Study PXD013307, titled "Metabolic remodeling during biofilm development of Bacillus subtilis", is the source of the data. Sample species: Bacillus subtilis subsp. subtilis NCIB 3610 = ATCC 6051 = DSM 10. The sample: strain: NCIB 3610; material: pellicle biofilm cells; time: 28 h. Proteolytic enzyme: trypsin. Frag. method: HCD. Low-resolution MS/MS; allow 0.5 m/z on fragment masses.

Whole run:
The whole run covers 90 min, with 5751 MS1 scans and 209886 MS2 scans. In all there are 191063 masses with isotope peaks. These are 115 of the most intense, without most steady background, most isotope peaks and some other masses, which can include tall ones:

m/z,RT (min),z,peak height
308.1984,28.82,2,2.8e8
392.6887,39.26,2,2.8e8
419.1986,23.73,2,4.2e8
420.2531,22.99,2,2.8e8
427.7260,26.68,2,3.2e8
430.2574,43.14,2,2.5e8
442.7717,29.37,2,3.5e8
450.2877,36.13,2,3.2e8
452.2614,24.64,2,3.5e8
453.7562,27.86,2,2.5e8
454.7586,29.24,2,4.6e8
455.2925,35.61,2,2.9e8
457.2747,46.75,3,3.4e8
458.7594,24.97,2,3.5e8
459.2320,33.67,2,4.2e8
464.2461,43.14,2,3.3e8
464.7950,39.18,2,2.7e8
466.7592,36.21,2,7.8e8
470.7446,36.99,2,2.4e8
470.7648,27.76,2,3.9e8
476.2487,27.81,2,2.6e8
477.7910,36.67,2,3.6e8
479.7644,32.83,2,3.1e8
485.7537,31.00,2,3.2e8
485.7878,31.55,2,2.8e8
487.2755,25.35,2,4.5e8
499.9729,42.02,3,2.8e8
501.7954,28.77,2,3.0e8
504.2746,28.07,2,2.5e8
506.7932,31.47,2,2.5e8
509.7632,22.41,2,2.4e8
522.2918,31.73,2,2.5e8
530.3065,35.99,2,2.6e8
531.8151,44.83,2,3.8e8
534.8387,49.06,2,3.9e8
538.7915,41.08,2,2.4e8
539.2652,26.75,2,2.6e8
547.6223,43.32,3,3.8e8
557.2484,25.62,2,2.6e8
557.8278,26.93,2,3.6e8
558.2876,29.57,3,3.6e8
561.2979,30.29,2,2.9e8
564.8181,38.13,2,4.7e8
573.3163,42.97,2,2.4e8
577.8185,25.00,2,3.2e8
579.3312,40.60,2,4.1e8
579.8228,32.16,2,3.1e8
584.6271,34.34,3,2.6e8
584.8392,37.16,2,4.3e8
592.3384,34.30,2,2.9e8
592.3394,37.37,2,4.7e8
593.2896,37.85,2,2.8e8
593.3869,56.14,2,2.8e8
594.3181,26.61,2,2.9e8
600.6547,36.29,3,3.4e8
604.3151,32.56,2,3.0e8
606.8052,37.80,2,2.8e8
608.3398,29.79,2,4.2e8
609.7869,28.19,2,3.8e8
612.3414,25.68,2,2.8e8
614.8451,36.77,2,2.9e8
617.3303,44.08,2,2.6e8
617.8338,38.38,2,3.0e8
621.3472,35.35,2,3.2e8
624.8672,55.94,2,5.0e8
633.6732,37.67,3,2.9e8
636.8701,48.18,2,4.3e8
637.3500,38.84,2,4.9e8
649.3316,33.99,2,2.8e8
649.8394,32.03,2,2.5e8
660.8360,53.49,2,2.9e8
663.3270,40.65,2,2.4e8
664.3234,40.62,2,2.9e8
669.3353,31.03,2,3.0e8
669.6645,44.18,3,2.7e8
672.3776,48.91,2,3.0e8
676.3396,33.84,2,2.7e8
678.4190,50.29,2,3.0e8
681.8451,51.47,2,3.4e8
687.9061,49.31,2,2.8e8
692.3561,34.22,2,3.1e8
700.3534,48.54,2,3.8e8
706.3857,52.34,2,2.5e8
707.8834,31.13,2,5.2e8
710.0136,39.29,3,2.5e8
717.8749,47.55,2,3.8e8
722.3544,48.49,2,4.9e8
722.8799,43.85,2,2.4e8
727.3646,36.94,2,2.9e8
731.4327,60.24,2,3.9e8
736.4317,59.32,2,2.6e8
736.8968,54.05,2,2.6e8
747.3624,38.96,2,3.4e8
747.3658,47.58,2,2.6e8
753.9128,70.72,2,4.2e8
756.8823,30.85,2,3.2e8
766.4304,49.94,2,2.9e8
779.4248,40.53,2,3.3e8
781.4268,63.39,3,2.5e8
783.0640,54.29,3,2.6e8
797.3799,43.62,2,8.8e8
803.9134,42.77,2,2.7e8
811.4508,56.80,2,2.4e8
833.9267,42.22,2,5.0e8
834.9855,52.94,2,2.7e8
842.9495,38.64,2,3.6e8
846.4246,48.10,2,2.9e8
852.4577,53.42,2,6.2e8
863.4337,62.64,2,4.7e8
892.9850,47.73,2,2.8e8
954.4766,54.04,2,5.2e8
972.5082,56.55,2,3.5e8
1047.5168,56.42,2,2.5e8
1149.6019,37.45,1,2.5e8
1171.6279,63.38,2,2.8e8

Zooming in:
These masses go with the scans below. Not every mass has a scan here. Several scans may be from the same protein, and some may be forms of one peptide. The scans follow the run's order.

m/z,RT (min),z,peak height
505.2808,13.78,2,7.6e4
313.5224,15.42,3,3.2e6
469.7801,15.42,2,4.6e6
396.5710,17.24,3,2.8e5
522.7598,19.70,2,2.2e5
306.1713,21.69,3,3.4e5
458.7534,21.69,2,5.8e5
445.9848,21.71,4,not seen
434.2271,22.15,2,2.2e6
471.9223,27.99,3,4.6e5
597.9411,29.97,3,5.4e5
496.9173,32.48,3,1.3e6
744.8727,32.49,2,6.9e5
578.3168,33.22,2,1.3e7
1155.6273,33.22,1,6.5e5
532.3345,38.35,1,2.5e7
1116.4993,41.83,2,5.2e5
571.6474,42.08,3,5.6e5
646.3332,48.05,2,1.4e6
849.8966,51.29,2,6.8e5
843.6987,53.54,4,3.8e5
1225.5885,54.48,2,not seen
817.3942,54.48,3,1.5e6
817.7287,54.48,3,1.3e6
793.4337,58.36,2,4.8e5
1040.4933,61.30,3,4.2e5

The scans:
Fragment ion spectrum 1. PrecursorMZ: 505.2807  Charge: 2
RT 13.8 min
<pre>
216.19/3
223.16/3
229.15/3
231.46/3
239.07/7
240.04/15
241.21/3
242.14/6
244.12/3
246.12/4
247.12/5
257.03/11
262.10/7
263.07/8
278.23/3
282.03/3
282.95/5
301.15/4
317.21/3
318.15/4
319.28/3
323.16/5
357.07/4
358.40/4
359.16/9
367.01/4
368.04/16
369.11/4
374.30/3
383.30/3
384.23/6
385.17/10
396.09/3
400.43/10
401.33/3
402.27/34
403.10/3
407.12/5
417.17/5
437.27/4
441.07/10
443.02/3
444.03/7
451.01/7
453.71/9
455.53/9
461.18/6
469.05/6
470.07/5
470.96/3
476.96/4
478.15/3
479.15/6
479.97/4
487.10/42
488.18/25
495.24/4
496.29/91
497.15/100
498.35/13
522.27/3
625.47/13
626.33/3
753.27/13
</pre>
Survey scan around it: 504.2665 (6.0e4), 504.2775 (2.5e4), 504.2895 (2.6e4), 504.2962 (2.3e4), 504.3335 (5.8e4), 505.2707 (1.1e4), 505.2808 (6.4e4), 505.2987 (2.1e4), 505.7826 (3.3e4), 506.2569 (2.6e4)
Peptide: QQQQPPKR
ID confidence: high, 99%
From: Flagellar motor switch phosphatase FliY (fliY, P24073)
Identified fragments: 229.15 a_2; 239.07 b_2-H2O; 240.04 b_2-NH3; 257.03 b_2; 357.07 a_3; 368.04 b_3-NH3; 369.11 b_3-NH3 13C; 385.17 b_3; 400.43 y_3; 401.33 y_3 13C; 441.07 y_7++; 495.24 b_4-H2O; 496.29 parent-H2O++; 497.15 y_4; 625.47 y_5; 626.33 y_5 13C; 753.27 y_6

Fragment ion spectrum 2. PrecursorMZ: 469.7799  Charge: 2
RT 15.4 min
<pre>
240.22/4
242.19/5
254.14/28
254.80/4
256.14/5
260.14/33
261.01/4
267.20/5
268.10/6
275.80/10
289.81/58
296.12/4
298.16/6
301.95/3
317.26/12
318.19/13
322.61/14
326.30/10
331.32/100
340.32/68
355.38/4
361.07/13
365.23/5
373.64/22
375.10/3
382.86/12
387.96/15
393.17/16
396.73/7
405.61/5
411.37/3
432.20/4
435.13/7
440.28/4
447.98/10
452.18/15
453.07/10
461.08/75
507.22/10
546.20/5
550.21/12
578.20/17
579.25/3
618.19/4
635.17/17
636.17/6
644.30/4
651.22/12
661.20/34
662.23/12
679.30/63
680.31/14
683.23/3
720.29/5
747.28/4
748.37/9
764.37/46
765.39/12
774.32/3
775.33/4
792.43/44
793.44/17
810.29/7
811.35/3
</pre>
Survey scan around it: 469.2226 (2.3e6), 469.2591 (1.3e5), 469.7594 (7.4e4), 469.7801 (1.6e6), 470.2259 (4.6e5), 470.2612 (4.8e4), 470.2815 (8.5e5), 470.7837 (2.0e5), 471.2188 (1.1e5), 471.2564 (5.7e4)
Peptide: RVHNATIK
ID confidence: high, 99%
From: Small ribosomal subunit protein bS20 (rpsT, P21477)
Identified fragments: 242.19 y_2-H2O; 254.14 b_4++; 256.14 b_2; 260.14 y_2; 289.81 b_5++; 340.32 b_6++; 361.07 y_3; 365.23 a_3; 375.10 b_3-H2O; 393.17 b_3; 432.20 y_4; 461.08 parent-H2O++; 507.22 b_4; 546.20 y_5; 578.20 b_5; 579.25 b_5 13C; 661.20 b_6-H2O; 662.23 b_6-H2O 13C; 679.30 b_6; 680.31 b_6 13C; 683.23 y_6; 774.32 b_7-H2O; 775.33 b_7-NH3; 792.43 b_7; 793.44 b_7 13C

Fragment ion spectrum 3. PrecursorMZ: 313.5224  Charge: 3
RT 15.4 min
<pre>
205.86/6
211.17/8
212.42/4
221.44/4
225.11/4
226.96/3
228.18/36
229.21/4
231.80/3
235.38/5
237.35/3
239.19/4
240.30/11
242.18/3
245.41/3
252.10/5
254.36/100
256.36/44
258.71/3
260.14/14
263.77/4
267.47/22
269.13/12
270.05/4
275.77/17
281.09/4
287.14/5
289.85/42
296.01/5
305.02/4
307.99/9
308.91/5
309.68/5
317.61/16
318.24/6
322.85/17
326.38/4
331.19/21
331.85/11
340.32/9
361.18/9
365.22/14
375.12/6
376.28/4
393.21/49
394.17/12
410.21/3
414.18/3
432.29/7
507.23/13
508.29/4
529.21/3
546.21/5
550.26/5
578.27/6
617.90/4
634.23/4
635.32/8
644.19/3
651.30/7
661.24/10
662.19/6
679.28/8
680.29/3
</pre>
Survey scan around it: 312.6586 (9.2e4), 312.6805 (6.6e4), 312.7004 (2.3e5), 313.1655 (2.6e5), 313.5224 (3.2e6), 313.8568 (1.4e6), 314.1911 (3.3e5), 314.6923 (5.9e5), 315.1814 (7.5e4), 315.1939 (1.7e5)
Same neutral mass as scan 2, at another charge and at about the same time. The peaks in common include scan 2's b_5, b_5++, b_6, b_6++, y_2, y_3, y_4 and y_5.
Peptide: RVHNATIK
ID confidence: high, 99%
From: Small ribosomal subunit protein bS20 (rpsT, P21477)
Identified fragments: 228.18 a_2; 242.18 y_2-H2O; 254.36 b_4++; 260.14 y_2; 289.85 b_5++; 331.19 b_6-H2O++; 340.32 b_6++; 361.18 y_3; 365.22 a_3; 393.21 b_3; 394.17 b_3 13C; 432.29 y_4; 507.23 b_4; 508.29 b_4 13C; 546.21 y_5; 578.27 b_5; 679.28 b_6; 680.29 b_6 13C

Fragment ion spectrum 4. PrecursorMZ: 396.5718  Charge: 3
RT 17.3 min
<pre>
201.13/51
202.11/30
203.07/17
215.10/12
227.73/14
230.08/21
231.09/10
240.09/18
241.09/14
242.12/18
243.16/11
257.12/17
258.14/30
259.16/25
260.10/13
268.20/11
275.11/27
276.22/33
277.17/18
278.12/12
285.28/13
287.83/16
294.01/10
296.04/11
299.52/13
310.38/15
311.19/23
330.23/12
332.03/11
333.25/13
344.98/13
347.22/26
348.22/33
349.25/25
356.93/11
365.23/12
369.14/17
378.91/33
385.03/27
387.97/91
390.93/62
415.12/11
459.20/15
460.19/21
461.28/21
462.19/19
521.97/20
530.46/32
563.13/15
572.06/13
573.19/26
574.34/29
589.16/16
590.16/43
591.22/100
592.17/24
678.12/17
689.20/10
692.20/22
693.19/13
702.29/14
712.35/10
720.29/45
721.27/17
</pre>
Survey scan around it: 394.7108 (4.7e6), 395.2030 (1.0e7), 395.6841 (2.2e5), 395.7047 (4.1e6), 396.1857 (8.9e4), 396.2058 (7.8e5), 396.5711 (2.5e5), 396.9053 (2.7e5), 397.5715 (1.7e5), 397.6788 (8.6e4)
Peptide: [Acetyl]-MTEIVIALKK
ID confidence: very low, 35%
From: LysM domain-containing protein (J5227_07860, A0A8I1WD51), if the peptide is right
Identified fragments: 275.11 y_2 or b_2; 365.23 b_6++; 387.97 y_3; 459.20 y_4

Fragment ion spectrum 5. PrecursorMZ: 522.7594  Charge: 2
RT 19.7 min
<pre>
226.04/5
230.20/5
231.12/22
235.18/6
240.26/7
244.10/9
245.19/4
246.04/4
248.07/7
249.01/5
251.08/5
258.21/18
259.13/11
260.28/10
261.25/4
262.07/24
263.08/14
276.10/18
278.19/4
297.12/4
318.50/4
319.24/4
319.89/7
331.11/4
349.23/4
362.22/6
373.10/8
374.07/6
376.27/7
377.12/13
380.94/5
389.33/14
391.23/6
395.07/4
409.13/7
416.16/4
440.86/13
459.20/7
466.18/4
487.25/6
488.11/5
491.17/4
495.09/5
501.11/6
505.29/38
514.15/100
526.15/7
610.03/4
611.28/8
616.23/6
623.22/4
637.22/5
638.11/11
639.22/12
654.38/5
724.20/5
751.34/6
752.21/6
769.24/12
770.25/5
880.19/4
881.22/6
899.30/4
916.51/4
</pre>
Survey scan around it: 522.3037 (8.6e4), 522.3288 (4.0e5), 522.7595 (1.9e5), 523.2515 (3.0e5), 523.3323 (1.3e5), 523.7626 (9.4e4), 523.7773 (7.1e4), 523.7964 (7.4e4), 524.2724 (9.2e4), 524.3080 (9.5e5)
Peptide: QFDQHLEK
ID confidence: high, 99%
From: Phosphoserine phosphatase RsbU (rsbU, P40399)
Identified fragments: 248.07 a_2; 258.21 b_2-H2O or y_2-H2O; 276.10 y_2 or b_2; 373.10 b_3-H2O; 389.33 y_3; 391.23 b_3; 501.11 b_4-H2O; 514.15 parent-H2O++; 526.15 y_4; 637.22 y_5-NH3; 638.11 b_5-H2O; 639.22 b_5-NH3; 654.38 y_5; 769.24 y_6 or b_6; 881.22 b_7-NH3; 899.30 y_7-NH3; 916.51 y_7

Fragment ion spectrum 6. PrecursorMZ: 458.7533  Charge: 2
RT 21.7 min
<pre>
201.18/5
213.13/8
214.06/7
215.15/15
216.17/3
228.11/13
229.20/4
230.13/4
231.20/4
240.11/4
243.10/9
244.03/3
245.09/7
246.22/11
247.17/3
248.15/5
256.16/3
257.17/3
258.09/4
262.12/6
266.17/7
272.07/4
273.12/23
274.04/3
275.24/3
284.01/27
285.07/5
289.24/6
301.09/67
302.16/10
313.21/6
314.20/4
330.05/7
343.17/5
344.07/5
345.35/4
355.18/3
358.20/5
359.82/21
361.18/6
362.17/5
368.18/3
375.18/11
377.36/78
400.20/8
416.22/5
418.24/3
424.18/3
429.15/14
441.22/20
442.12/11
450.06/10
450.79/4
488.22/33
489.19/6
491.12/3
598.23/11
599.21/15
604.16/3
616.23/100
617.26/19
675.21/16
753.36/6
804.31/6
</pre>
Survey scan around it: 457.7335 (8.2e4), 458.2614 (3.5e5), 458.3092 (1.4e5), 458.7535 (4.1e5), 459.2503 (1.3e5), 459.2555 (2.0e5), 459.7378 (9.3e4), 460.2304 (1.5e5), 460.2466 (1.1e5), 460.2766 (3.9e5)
Peptide: YHQLLSR
ID confidence: high, 98%
From: Phosphoserine phosphatase RsbU (rsbU, P40399)
Identified fragments: 262.12 y_2; 273.12 a_2; 284.01 b_2-NH3; 301.09 b_2; 358.20 y_3-NH3; 375.18 y_3; 377.36 y_6++; 429.15 b_3; 488.22 y_4; 489.19 y_4 13C; 598.23 y_5-H2O; 599.21 y_5-NH3; 616.23 y_5; 617.26 y_5 13C; 753.36 y_6

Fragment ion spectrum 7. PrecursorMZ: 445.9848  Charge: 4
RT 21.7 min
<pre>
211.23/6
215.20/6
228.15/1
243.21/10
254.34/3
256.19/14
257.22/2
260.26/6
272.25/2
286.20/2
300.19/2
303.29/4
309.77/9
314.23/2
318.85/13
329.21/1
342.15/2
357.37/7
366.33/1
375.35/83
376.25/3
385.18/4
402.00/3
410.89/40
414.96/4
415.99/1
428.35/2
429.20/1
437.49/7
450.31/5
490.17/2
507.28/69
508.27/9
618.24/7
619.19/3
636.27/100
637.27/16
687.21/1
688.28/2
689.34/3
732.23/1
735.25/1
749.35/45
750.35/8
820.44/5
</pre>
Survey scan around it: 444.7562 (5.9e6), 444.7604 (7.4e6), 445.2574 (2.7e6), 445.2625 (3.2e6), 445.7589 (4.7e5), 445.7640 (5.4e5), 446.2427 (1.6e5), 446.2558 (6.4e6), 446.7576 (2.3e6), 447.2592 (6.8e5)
Peptide: FGGILDQQTANRWFK
ID confidence: low, 40%
From: Lytic polysaccharide monooxygenase 10 (A0A4Y5UJ38), if the peptide is right
Identified fragments: 318.85 y_4++; 375.35 b_4; 376.25 b_4 13C; 507.28 b_10-H2O++ or y_12+++; 618.24 y_4-H2O; 619.19 y_4-H2O 13C; 636.27 y_4; 637.27 y_4 13C

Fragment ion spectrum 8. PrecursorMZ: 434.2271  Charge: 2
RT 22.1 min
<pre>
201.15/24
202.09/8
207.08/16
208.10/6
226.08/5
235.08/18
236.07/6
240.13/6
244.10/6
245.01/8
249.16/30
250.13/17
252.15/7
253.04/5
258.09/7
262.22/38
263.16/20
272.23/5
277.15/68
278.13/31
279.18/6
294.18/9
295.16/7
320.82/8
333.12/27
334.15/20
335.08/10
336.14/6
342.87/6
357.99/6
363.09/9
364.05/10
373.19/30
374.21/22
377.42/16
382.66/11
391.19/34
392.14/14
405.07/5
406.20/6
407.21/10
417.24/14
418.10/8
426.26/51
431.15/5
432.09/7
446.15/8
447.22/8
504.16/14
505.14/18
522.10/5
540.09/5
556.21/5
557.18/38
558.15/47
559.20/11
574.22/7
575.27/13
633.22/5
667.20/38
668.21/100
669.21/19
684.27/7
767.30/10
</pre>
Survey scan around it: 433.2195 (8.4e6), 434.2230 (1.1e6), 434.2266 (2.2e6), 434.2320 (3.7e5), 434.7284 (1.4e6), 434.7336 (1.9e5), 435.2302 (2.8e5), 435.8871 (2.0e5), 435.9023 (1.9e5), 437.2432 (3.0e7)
Peptide: TVYIEDK
ID confidence: fairly high, 85%
From: Assimilatory nitrite reductase [NAD(P)H] small subunit (nasE, P42436)
Identified fragments: 201.15 b_2; 262.22 y_2; 364.05 b_3; 391.19 y_3; 504.16 y_4; 667.20 y_5

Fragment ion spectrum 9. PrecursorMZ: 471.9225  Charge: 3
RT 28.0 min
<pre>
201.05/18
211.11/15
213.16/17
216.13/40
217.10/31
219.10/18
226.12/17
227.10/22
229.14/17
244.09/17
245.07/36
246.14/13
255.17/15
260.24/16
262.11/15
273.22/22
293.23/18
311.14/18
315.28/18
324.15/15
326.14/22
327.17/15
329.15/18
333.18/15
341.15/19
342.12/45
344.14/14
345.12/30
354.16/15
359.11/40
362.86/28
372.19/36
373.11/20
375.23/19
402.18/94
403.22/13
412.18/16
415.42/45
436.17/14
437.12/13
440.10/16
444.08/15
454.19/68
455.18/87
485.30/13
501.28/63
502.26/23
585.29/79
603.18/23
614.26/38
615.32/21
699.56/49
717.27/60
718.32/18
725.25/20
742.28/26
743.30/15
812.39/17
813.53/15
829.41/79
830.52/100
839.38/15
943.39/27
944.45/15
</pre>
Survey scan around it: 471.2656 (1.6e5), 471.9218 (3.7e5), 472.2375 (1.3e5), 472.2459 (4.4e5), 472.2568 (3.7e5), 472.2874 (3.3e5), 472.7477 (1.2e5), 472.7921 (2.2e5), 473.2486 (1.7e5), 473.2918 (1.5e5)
Peptide: VGSQVIINTSHMK
ID confidence: high, 99%
From: Uncharacterized protein YdhK (ydhK, O05503)
Identified fragments: 216.13 a_3; 226.12 b_3-H2O; 244.09 b_3; 260.24 y_2-H2O; 354.16 b_4-H2O; 359.11 y_6++; 372.19 b_4; 415.42 y_3 or y_7++; 603.18 y_5; 717.27 y_6; 718.32 y_6 13C; 830.52 y_7; 943.39 y_8; 944.45 y_8 13C

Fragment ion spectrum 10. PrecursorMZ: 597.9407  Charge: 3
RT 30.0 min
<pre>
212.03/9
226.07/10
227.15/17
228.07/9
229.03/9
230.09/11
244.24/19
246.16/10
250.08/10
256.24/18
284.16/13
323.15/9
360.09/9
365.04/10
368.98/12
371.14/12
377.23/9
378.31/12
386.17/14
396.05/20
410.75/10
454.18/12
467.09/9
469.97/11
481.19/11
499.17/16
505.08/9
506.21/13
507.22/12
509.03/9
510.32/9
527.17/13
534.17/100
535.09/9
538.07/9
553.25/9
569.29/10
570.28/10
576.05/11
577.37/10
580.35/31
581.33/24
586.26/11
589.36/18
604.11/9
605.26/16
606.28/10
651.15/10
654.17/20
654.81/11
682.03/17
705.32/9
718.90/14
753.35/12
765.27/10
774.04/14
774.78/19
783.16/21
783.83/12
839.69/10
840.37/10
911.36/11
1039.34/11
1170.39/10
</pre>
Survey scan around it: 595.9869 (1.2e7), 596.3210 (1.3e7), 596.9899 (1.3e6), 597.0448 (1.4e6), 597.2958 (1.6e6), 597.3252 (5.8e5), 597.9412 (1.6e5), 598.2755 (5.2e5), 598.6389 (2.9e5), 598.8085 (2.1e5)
Peptide: LIEEHMC[Carbamidomethyl]SSAQEMVK
ID confidence: high, 99%
From: Phosphoserine phosphatase RsbU (rsbU, P40399)
Identified fragments: 227.15 b_2; 246.16 y_2; 377.23 y_3; 506.21 y_4; 654.17 y_11++; 705.32 y_6; 718.90 y_12++; 753.35 b_6; 774.04 b_13++; 783.16 y_13++; 1039.34 y_9; 1170.39 y_10

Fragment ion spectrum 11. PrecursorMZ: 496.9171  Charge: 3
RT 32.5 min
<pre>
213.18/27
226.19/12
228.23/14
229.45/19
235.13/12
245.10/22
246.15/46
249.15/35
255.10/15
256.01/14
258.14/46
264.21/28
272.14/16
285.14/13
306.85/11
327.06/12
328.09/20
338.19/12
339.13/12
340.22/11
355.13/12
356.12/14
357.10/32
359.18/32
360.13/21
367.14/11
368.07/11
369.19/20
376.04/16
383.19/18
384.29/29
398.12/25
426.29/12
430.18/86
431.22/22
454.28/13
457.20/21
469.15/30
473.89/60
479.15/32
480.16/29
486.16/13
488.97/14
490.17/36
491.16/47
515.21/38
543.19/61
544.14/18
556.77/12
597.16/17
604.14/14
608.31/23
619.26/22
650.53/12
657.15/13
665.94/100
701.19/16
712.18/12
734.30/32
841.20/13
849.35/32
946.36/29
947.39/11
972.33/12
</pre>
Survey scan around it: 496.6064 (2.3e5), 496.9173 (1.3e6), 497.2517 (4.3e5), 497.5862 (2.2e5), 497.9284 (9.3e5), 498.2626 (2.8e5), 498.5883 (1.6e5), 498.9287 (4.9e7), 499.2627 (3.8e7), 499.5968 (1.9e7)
Peptide: GTDRIPDDEMLVK
ID confidence: high, 99%
From: Flagellar motor switch phosphatase FliY (fliY, P24073)
Identified fragments: 246.15 y_2; 272.14 b_5++; 359.18 y_3; 368.07 y_6++; 430.18 b_4; 431.22 b_4 13C; 473.89 y_8++; 490.17 y_4; 543.19 b_5; 544.14 b_5 13C; 556.77 b_10-H2O++; 608.31 y_10++; 619.26 y_5; 665.94 y_11++; 734.30 y_6; 849.35 y_7; 946.36 y_8; 947.39 y_8 13C

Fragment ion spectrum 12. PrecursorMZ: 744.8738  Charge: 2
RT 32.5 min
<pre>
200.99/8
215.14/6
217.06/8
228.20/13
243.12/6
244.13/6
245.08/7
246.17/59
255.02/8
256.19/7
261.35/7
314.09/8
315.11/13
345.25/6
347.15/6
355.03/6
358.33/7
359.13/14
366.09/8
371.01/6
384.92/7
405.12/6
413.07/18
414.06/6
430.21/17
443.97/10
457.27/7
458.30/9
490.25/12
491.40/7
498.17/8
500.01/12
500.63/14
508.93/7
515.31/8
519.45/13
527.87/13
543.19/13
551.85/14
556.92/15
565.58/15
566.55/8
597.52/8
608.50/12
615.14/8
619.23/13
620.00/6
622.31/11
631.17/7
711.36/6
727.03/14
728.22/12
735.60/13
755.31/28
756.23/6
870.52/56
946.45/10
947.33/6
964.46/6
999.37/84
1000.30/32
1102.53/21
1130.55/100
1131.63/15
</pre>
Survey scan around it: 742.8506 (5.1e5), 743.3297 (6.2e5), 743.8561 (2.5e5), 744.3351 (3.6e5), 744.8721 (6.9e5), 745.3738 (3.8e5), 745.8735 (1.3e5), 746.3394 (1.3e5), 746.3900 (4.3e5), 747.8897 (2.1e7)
Same neutral mass as scan 11, at another charge and at about the same time. Recurring here: scan 11's b_4, b_5, y_2, y_3, y_4, y_5, y_8 and y_10++.
Peptide: GTDRIPDDEMLVK
ID confidence: high, 99%
From: Flagellar motor switch phosphatase FliY (fliY, P24073)
Identified fragments: 228.20 y_2-H2O; 246.17 y_2; 359.13 y_3; 413.07 b_4-NH3; 414.06 b_4-NH3 13C; 430.21 b_4; 490.25 y_4; 515.31 a_5; 543.19 b_5; 608.50 y_10++; 619.23 y_5; 622.31 b_6-H2O or b_11++; 755.31 b_7; 756.23 b_7 13C; 870.52 b_8; 946.45 y_8; 947.33 y_8 13C; 999.37 b_9; 1000.30 b_9 13C; 1130.55 b_10; 1131.63 b_10 13C

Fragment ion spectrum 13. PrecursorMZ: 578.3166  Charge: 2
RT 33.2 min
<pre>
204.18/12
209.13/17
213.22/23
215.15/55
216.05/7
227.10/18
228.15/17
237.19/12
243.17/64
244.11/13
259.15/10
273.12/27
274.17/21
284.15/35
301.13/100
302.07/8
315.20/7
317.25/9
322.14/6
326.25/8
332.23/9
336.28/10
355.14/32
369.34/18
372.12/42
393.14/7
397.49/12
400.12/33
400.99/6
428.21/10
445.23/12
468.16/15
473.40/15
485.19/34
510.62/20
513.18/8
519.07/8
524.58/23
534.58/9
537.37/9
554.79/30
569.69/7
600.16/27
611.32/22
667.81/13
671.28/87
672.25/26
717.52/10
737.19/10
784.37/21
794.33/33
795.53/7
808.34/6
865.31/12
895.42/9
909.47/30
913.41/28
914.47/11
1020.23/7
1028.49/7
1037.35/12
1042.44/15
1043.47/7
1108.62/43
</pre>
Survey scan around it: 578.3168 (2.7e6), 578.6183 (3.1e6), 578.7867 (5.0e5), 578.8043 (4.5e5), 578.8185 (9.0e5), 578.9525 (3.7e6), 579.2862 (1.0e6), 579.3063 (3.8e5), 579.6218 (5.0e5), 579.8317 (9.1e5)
Peptide: IEELPEQLGK
ID confidence: high, 99%
From: Assimilatory nitrite reductase [NAD(P)H] small subunit (nasE, P42436)
Identified fragments: 204.18 y_2; 215.15 a_2; 243.17 b_2; 317.25 y_3; 336.28 y_6++; 372.12 b_3; 393.14 y_7++; 428.21 y_4-NH3; 445.23 y_4; 485.19 b_4; 671.28 y_6; 672.25 y_6 13C; 784.37 y_7; 895.42 y_8-H2O; 913.41 y_8; 914.47 y_8 13C; 1042.44 y_9; 1043.47 y_9 13C

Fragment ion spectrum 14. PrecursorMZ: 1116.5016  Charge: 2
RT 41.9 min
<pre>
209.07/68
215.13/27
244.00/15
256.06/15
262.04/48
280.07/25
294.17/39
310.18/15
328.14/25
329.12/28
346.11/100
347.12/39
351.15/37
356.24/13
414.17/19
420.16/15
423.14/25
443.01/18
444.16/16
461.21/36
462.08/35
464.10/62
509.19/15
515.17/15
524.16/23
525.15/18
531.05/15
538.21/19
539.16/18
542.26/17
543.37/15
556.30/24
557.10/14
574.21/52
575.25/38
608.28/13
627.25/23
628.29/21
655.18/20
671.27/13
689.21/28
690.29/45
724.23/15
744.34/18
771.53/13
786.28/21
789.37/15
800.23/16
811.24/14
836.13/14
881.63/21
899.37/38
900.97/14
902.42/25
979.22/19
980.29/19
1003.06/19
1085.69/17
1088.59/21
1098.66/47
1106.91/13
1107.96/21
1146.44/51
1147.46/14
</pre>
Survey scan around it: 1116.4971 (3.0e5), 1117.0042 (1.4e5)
Peptide: none found

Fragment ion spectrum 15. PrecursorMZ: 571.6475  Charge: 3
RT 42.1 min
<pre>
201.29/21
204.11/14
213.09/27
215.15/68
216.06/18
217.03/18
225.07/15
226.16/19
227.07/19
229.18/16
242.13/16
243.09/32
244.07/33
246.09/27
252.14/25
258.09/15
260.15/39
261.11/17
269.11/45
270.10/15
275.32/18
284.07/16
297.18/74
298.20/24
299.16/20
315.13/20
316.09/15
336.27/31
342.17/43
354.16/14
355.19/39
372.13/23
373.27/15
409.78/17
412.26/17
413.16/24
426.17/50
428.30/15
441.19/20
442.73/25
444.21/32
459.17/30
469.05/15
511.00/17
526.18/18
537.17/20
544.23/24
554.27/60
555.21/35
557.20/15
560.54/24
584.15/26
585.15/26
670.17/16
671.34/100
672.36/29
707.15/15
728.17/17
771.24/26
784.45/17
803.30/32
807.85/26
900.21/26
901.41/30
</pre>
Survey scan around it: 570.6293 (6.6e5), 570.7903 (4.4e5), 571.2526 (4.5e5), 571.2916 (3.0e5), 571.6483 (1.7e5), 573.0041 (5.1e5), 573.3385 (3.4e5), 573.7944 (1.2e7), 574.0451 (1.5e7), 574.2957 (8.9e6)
Peptide: VC[Carbamidomethyl]IGKIEELPEQLGK
ID confidence: fairly high, 90%
From: Assimilatory nitrite reductase [NAD(P)H] small subunit (nasE, P42436)
Identified fragments: 204.11 y_2; 242.13 b_2-H2O; 260.15 b_2; 336.27 b_6++ or y_6++; 355.19 b_3-H2O; 412.26 b_4-H2O; 671.34 y_6 or b_6; 784.45 y_7

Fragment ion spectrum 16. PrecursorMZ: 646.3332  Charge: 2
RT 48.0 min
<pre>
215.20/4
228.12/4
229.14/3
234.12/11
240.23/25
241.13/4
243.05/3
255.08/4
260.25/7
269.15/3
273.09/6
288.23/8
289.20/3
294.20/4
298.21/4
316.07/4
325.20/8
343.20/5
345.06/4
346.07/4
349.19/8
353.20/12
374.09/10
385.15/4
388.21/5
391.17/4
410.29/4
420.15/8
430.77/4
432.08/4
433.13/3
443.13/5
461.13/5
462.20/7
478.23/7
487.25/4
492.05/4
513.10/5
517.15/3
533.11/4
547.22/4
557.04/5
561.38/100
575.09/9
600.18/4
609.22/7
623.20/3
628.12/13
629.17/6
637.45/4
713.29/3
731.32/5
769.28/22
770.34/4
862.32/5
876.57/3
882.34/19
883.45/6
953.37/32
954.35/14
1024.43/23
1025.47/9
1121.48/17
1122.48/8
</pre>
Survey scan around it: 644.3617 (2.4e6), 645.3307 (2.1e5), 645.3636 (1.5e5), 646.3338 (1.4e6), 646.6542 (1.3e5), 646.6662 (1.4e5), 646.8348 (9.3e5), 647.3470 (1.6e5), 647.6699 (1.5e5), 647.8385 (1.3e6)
Peptide: GIPAALC[Carbamidomethyl]MSMIK
ID confidence: high, 99%
From: Phosphoserine phosphatase RsbU (rsbU, P40399)
Identified fragments: 240.23 a_3; 243.05 y_2-NH3; 260.25 y_2; 374.09 y_3-NH3; 385.15 y_6++; 391.17 y_3; 410.29 b_5; 461.13 y_4-NH3; 478.23 y_4; 561.38 y_10++; 609.22 y_5; 769.28 y_6; 770.34 y_6 13C; 882.34 y_7; 953.37 y_8; 954.35 y_8 13C; 1024.43 y_9; 1025.47 y_9 13C; 1121.48 y_10; 1122.48 y_10 13C

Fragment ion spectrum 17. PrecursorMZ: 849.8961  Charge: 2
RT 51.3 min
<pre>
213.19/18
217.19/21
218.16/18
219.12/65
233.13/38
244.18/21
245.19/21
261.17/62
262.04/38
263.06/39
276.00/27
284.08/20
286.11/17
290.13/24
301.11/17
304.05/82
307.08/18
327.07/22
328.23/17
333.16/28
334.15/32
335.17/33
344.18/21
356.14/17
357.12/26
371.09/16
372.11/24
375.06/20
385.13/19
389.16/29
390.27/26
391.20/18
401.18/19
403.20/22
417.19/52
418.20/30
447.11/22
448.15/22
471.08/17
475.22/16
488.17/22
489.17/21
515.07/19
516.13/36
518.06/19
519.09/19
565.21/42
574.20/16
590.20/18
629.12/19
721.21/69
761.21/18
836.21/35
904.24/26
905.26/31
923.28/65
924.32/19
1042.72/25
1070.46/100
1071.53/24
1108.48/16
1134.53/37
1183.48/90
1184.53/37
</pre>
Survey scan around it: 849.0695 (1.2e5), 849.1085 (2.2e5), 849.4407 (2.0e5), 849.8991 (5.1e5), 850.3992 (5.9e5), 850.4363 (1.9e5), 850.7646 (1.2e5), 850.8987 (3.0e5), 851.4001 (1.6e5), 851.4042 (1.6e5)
Peptide: GDMIVLFSDGVTEC[Carbamidomethyl]R
ID confidence: high, 99%
From: Phosphoserine phosphatase RsbU (rsbU, P40399)
Identified fragments: 276.00 a_3; 286.11 b_3-H2O; 304.05 b_3; 335.17 y_2; 389.16 a_4; 417.19 b_4; 447.11 y_3-NH3; 488.17 a_5; 516.13 b_5; 565.21 y_4; 629.12 b_6; 721.21 y_6; 836.21 y_7; 923.28 y_8; 924.32 y_8 13C; 1070.46 y_9; 1071.53 y_9 13C; 1134.53 b_11; 1183.48 y_10; 1184.53 y_10 13C

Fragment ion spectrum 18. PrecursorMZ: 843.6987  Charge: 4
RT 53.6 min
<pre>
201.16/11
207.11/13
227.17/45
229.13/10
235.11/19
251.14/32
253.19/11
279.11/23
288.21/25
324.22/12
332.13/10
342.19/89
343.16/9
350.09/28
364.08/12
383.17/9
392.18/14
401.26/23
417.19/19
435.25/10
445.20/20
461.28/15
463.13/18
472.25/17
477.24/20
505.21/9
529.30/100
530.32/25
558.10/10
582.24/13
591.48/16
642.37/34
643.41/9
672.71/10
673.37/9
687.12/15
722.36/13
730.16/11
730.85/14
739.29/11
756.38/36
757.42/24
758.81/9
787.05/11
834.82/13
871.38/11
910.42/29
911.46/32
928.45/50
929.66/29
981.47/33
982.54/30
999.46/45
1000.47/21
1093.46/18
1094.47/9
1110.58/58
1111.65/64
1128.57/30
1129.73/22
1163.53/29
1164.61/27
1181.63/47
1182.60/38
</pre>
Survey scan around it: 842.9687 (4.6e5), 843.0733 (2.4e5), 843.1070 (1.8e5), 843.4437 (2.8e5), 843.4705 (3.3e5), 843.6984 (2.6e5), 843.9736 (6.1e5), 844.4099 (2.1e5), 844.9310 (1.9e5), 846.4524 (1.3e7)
Peptide: unassigned

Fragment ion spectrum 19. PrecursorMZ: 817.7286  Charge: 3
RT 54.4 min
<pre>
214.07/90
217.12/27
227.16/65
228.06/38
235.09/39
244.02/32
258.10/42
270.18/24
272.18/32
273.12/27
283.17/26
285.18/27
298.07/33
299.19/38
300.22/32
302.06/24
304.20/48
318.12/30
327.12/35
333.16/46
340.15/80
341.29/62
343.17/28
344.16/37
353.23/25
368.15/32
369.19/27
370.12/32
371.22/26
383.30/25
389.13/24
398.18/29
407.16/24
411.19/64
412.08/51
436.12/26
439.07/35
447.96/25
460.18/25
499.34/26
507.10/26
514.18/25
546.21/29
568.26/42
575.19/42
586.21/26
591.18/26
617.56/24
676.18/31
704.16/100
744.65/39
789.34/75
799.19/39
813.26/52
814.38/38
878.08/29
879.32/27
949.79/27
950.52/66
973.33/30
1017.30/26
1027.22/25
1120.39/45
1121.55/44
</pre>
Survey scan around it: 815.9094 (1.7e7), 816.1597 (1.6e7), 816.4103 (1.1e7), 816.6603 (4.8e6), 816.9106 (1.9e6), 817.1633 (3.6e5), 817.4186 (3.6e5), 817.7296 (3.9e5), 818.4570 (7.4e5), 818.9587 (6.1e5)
Peptide: GGVLAEGIVSGEYVFC[Carbamidomethyl]PMHDWK
ID confidence: low, 45%
Competing matches: GGVLAEGIVSGQYVFC[Carbamidomethyl]PMHDWK with an M+1 precursor, very low, 35%
Another sequence also explains some of the peaks.
From: Assimilatory nitrite reductase [NAD(P)H] small subunit (nasE, P42436) (or a close relative), if the peptide is right
Identified fragments, assuming the first: 214.07 b_3; 327.12 b_4; 333.16 y_2; 398.18 b_5; 407.16 y_6++; 447.96 y_3; 813.26 y_6; 878.08 y_14++; 973.33 y_7; 1027.22 y_17++; 1120.39 y_8

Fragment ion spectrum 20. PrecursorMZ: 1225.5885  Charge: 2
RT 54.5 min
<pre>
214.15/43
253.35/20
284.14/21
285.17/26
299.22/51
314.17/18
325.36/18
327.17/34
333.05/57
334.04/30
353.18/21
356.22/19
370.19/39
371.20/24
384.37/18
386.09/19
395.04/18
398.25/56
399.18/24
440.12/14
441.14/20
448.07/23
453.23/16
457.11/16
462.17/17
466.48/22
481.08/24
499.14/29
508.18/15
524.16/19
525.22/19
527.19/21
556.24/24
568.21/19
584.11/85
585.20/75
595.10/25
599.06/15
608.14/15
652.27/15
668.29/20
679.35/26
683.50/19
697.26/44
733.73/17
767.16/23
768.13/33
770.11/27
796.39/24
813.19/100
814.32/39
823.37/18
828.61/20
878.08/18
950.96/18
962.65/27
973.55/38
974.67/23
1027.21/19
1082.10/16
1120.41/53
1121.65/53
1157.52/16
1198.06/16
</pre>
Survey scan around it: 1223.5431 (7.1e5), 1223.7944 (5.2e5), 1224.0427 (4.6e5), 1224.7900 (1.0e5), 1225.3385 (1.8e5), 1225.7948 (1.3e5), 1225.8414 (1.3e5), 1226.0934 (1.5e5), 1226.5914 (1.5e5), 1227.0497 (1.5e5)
Peptide: GGVLAEGIVSGQYVFC[Carbamidomethyl]PMHDWK
ID confidence: high, 99%
From: Assimilatory nitrite reductase [NAD(P)H] small subunit (nasE, P42436)
Identified fragments: 214.15 b_3; 299.22 a_4; 327.17 b_4; 333.05 y_2; 370.19 a_5; 398.25 b_5; 448.07 y_3; 499.14 a_6; 527.19 b_6; 556.24 a_7; 568.21 y_4-NH3; 584.11 b_7; 679.35 b_8-H2O; 697.26 b_8; 796.39 b_9; 813.19 y_6; 814.32 y_6 13C; 962.65 y_16++; 973.55 y_7; 974.67 y_7 13C; 1120.41 y_8

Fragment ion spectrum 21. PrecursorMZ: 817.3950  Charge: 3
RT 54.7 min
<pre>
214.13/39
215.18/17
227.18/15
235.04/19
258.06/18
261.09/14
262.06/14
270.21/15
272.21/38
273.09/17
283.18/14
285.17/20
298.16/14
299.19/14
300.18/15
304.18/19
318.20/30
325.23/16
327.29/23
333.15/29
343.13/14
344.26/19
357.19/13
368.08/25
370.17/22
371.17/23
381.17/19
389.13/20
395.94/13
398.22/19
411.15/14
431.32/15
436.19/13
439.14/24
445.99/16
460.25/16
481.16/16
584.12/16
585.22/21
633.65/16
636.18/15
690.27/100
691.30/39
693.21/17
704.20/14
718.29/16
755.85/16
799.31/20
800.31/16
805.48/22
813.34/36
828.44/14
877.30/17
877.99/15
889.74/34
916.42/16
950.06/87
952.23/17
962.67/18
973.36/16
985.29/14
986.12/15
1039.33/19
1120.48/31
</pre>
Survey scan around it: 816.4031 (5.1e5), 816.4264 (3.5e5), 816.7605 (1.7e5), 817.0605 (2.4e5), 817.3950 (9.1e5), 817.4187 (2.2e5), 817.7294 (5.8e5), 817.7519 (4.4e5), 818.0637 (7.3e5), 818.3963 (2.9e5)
Same neutral mass as scan 20, at another charge and at about the same time. Shared peaks include scan 20's b_3, b_4, b_5, y_2, y_6, y_7, y_8 and y_16++.
Peptide: GGVLAEGIVSGQYVFC[Carbamidomethyl]PMHDWK
ID confidence: high, 99%
From: Assimilatory nitrite reductase [NAD(P)H] small subunit (nasE, P42436)
Identified fragments: 214.13 b_3; 327.29 b_4; 333.15 y_2; 398.22 b_5; 585.22 y_4; 755.85 y_11++; 813.34 y_6; 877.30 y_14++; 962.67 y_16++; 973.36 y_7; 1120.48 y_8

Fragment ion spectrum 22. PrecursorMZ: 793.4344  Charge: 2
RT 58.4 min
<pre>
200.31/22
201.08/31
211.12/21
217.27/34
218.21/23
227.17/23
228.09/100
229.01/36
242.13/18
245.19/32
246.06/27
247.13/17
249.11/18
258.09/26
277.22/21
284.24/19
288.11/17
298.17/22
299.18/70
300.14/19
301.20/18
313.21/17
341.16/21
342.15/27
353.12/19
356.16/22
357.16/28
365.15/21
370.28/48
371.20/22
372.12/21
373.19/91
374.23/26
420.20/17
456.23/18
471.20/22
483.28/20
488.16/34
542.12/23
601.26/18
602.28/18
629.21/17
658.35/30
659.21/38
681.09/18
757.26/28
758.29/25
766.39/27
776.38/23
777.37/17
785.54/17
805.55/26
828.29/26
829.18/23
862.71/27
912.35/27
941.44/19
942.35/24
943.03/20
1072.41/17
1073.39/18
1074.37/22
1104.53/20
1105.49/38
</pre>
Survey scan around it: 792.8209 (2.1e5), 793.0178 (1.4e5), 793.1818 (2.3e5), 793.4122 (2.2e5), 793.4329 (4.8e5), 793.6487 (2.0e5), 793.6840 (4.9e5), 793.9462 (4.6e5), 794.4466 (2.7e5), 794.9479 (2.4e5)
Peptide: VTDILSQAERINNL
ID confidence: low, 55%
From: Flagellar motor switch phosphatase FliY (fliY, P24073), if the peptide is right
Identified fragments: 201.08 b_2; 228.09 y_2-H2O; 246.06 y_2; 288.11 a_3; 342.15 y_3-H2O; 542.12 b_5; 601.26 a_6; 629.21 b_6 or y_5; 757.26 b_7; 758.29 y_6; 828.29 b_8

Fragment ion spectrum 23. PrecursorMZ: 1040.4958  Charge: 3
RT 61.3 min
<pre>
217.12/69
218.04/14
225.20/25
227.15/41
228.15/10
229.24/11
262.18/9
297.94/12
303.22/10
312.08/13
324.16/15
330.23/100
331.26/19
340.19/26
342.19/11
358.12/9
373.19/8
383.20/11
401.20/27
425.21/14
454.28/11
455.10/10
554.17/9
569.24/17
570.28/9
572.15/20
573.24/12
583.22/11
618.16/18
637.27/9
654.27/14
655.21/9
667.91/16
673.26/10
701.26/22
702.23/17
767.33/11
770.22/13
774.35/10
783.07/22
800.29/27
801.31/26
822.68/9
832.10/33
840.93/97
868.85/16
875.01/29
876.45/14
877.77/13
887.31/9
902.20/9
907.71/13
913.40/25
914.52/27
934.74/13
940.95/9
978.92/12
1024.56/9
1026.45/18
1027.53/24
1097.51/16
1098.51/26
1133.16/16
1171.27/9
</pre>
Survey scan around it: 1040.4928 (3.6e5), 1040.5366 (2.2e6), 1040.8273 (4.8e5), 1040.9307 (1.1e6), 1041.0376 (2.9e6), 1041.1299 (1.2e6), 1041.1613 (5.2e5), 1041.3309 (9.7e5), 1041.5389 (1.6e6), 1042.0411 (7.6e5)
Peptide: unassigned

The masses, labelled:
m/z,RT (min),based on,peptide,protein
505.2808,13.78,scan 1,QQQQPPKR,fliY
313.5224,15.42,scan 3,RVHNATIK,rpsT
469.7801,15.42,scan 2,RVHNATIK,rpsT
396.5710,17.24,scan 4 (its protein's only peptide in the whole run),[Acetyl]-MTEIVIALKK (only a guess),"LysM domain-containing protein (A0A8I1WD51), if the peptide is right (rests on one peptide)"
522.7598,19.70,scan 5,QFDQHLEK,rsbU
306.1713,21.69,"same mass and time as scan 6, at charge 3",YHQLLSR,rsbU
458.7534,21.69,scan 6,YHQLLSR,rsbU
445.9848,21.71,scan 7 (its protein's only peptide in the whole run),FGGILDQQTANRWFK (only a guess),"Lytic polysaccharide monooxygenase 10 (A0A4Y5UJ38), if the peptide is right (rests on one peptide)"
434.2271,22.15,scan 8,TVYIEDK,nasE
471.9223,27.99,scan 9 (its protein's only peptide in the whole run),VGSQVIINTSHMK,ydhK (rests on one peptide)
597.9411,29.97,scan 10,LIEEHMC[Carbamidomethyl]SSAQEMVK,rsbU
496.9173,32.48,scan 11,GTDRIPDDEMLVK,fliY
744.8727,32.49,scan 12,GTDRIPDDEMLVK,fliY
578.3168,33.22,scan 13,IEELPEQLGK,nasE
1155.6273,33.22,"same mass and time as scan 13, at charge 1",IEELPEQLGK,nasE
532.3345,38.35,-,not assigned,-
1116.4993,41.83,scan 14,not assigned,-
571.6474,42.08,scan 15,VC[Carbamidomethyl]IGKIEELPEQLGK,nasE
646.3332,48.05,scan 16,GIPAALC[Carbamidomethyl]MSMIK,rsbU
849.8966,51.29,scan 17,GDMIVLFSDGVTEC[Carbamidomethyl]R,rsbU
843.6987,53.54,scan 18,not assigned,-
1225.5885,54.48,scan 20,GGVLAEGIVSGQYVFC[Carbamidomethyl]PMHDWK,nasE
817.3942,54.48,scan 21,GGVLAEGIVSGQYVFC[Carbamidomethyl]PMHDWK,nasE
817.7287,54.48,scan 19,GGVLAEGIVSGEYVFC[Carbamidomethyl]PMHDWK (only a guess),"nasE (or a close relative), if the peptide is right"
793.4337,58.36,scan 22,VTDILSQAERINNL (uncertain),"fliY, if the peptide is right"
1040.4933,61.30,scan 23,not assigned,-

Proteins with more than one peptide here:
- Scans 1, 11 and 12: 2 peptides of Flagellar motor switch phosphatase FliY (fliY, P24073). These scans cover residues 178-190 and 256-263 of its 378 residues. Scan 22 may belong here too.
- Scans 5, 6, 10, 16 and 17: 5 peptides of Phosphoserine phosphatase RsbU (rsbU, P40399). These scans cover residues 11-17, 159-170, 258-280 and 294-308 of its 335 residues.
- Scans 8, 13, 15, 20 and 21: 4 peptides of Assimilatory nitrite reductase [NAD(P)H] small subunit (nasE, P42436). These scans cover residues 9-30 and 53-74 of its 106 residues. Scan 19 may belong here too.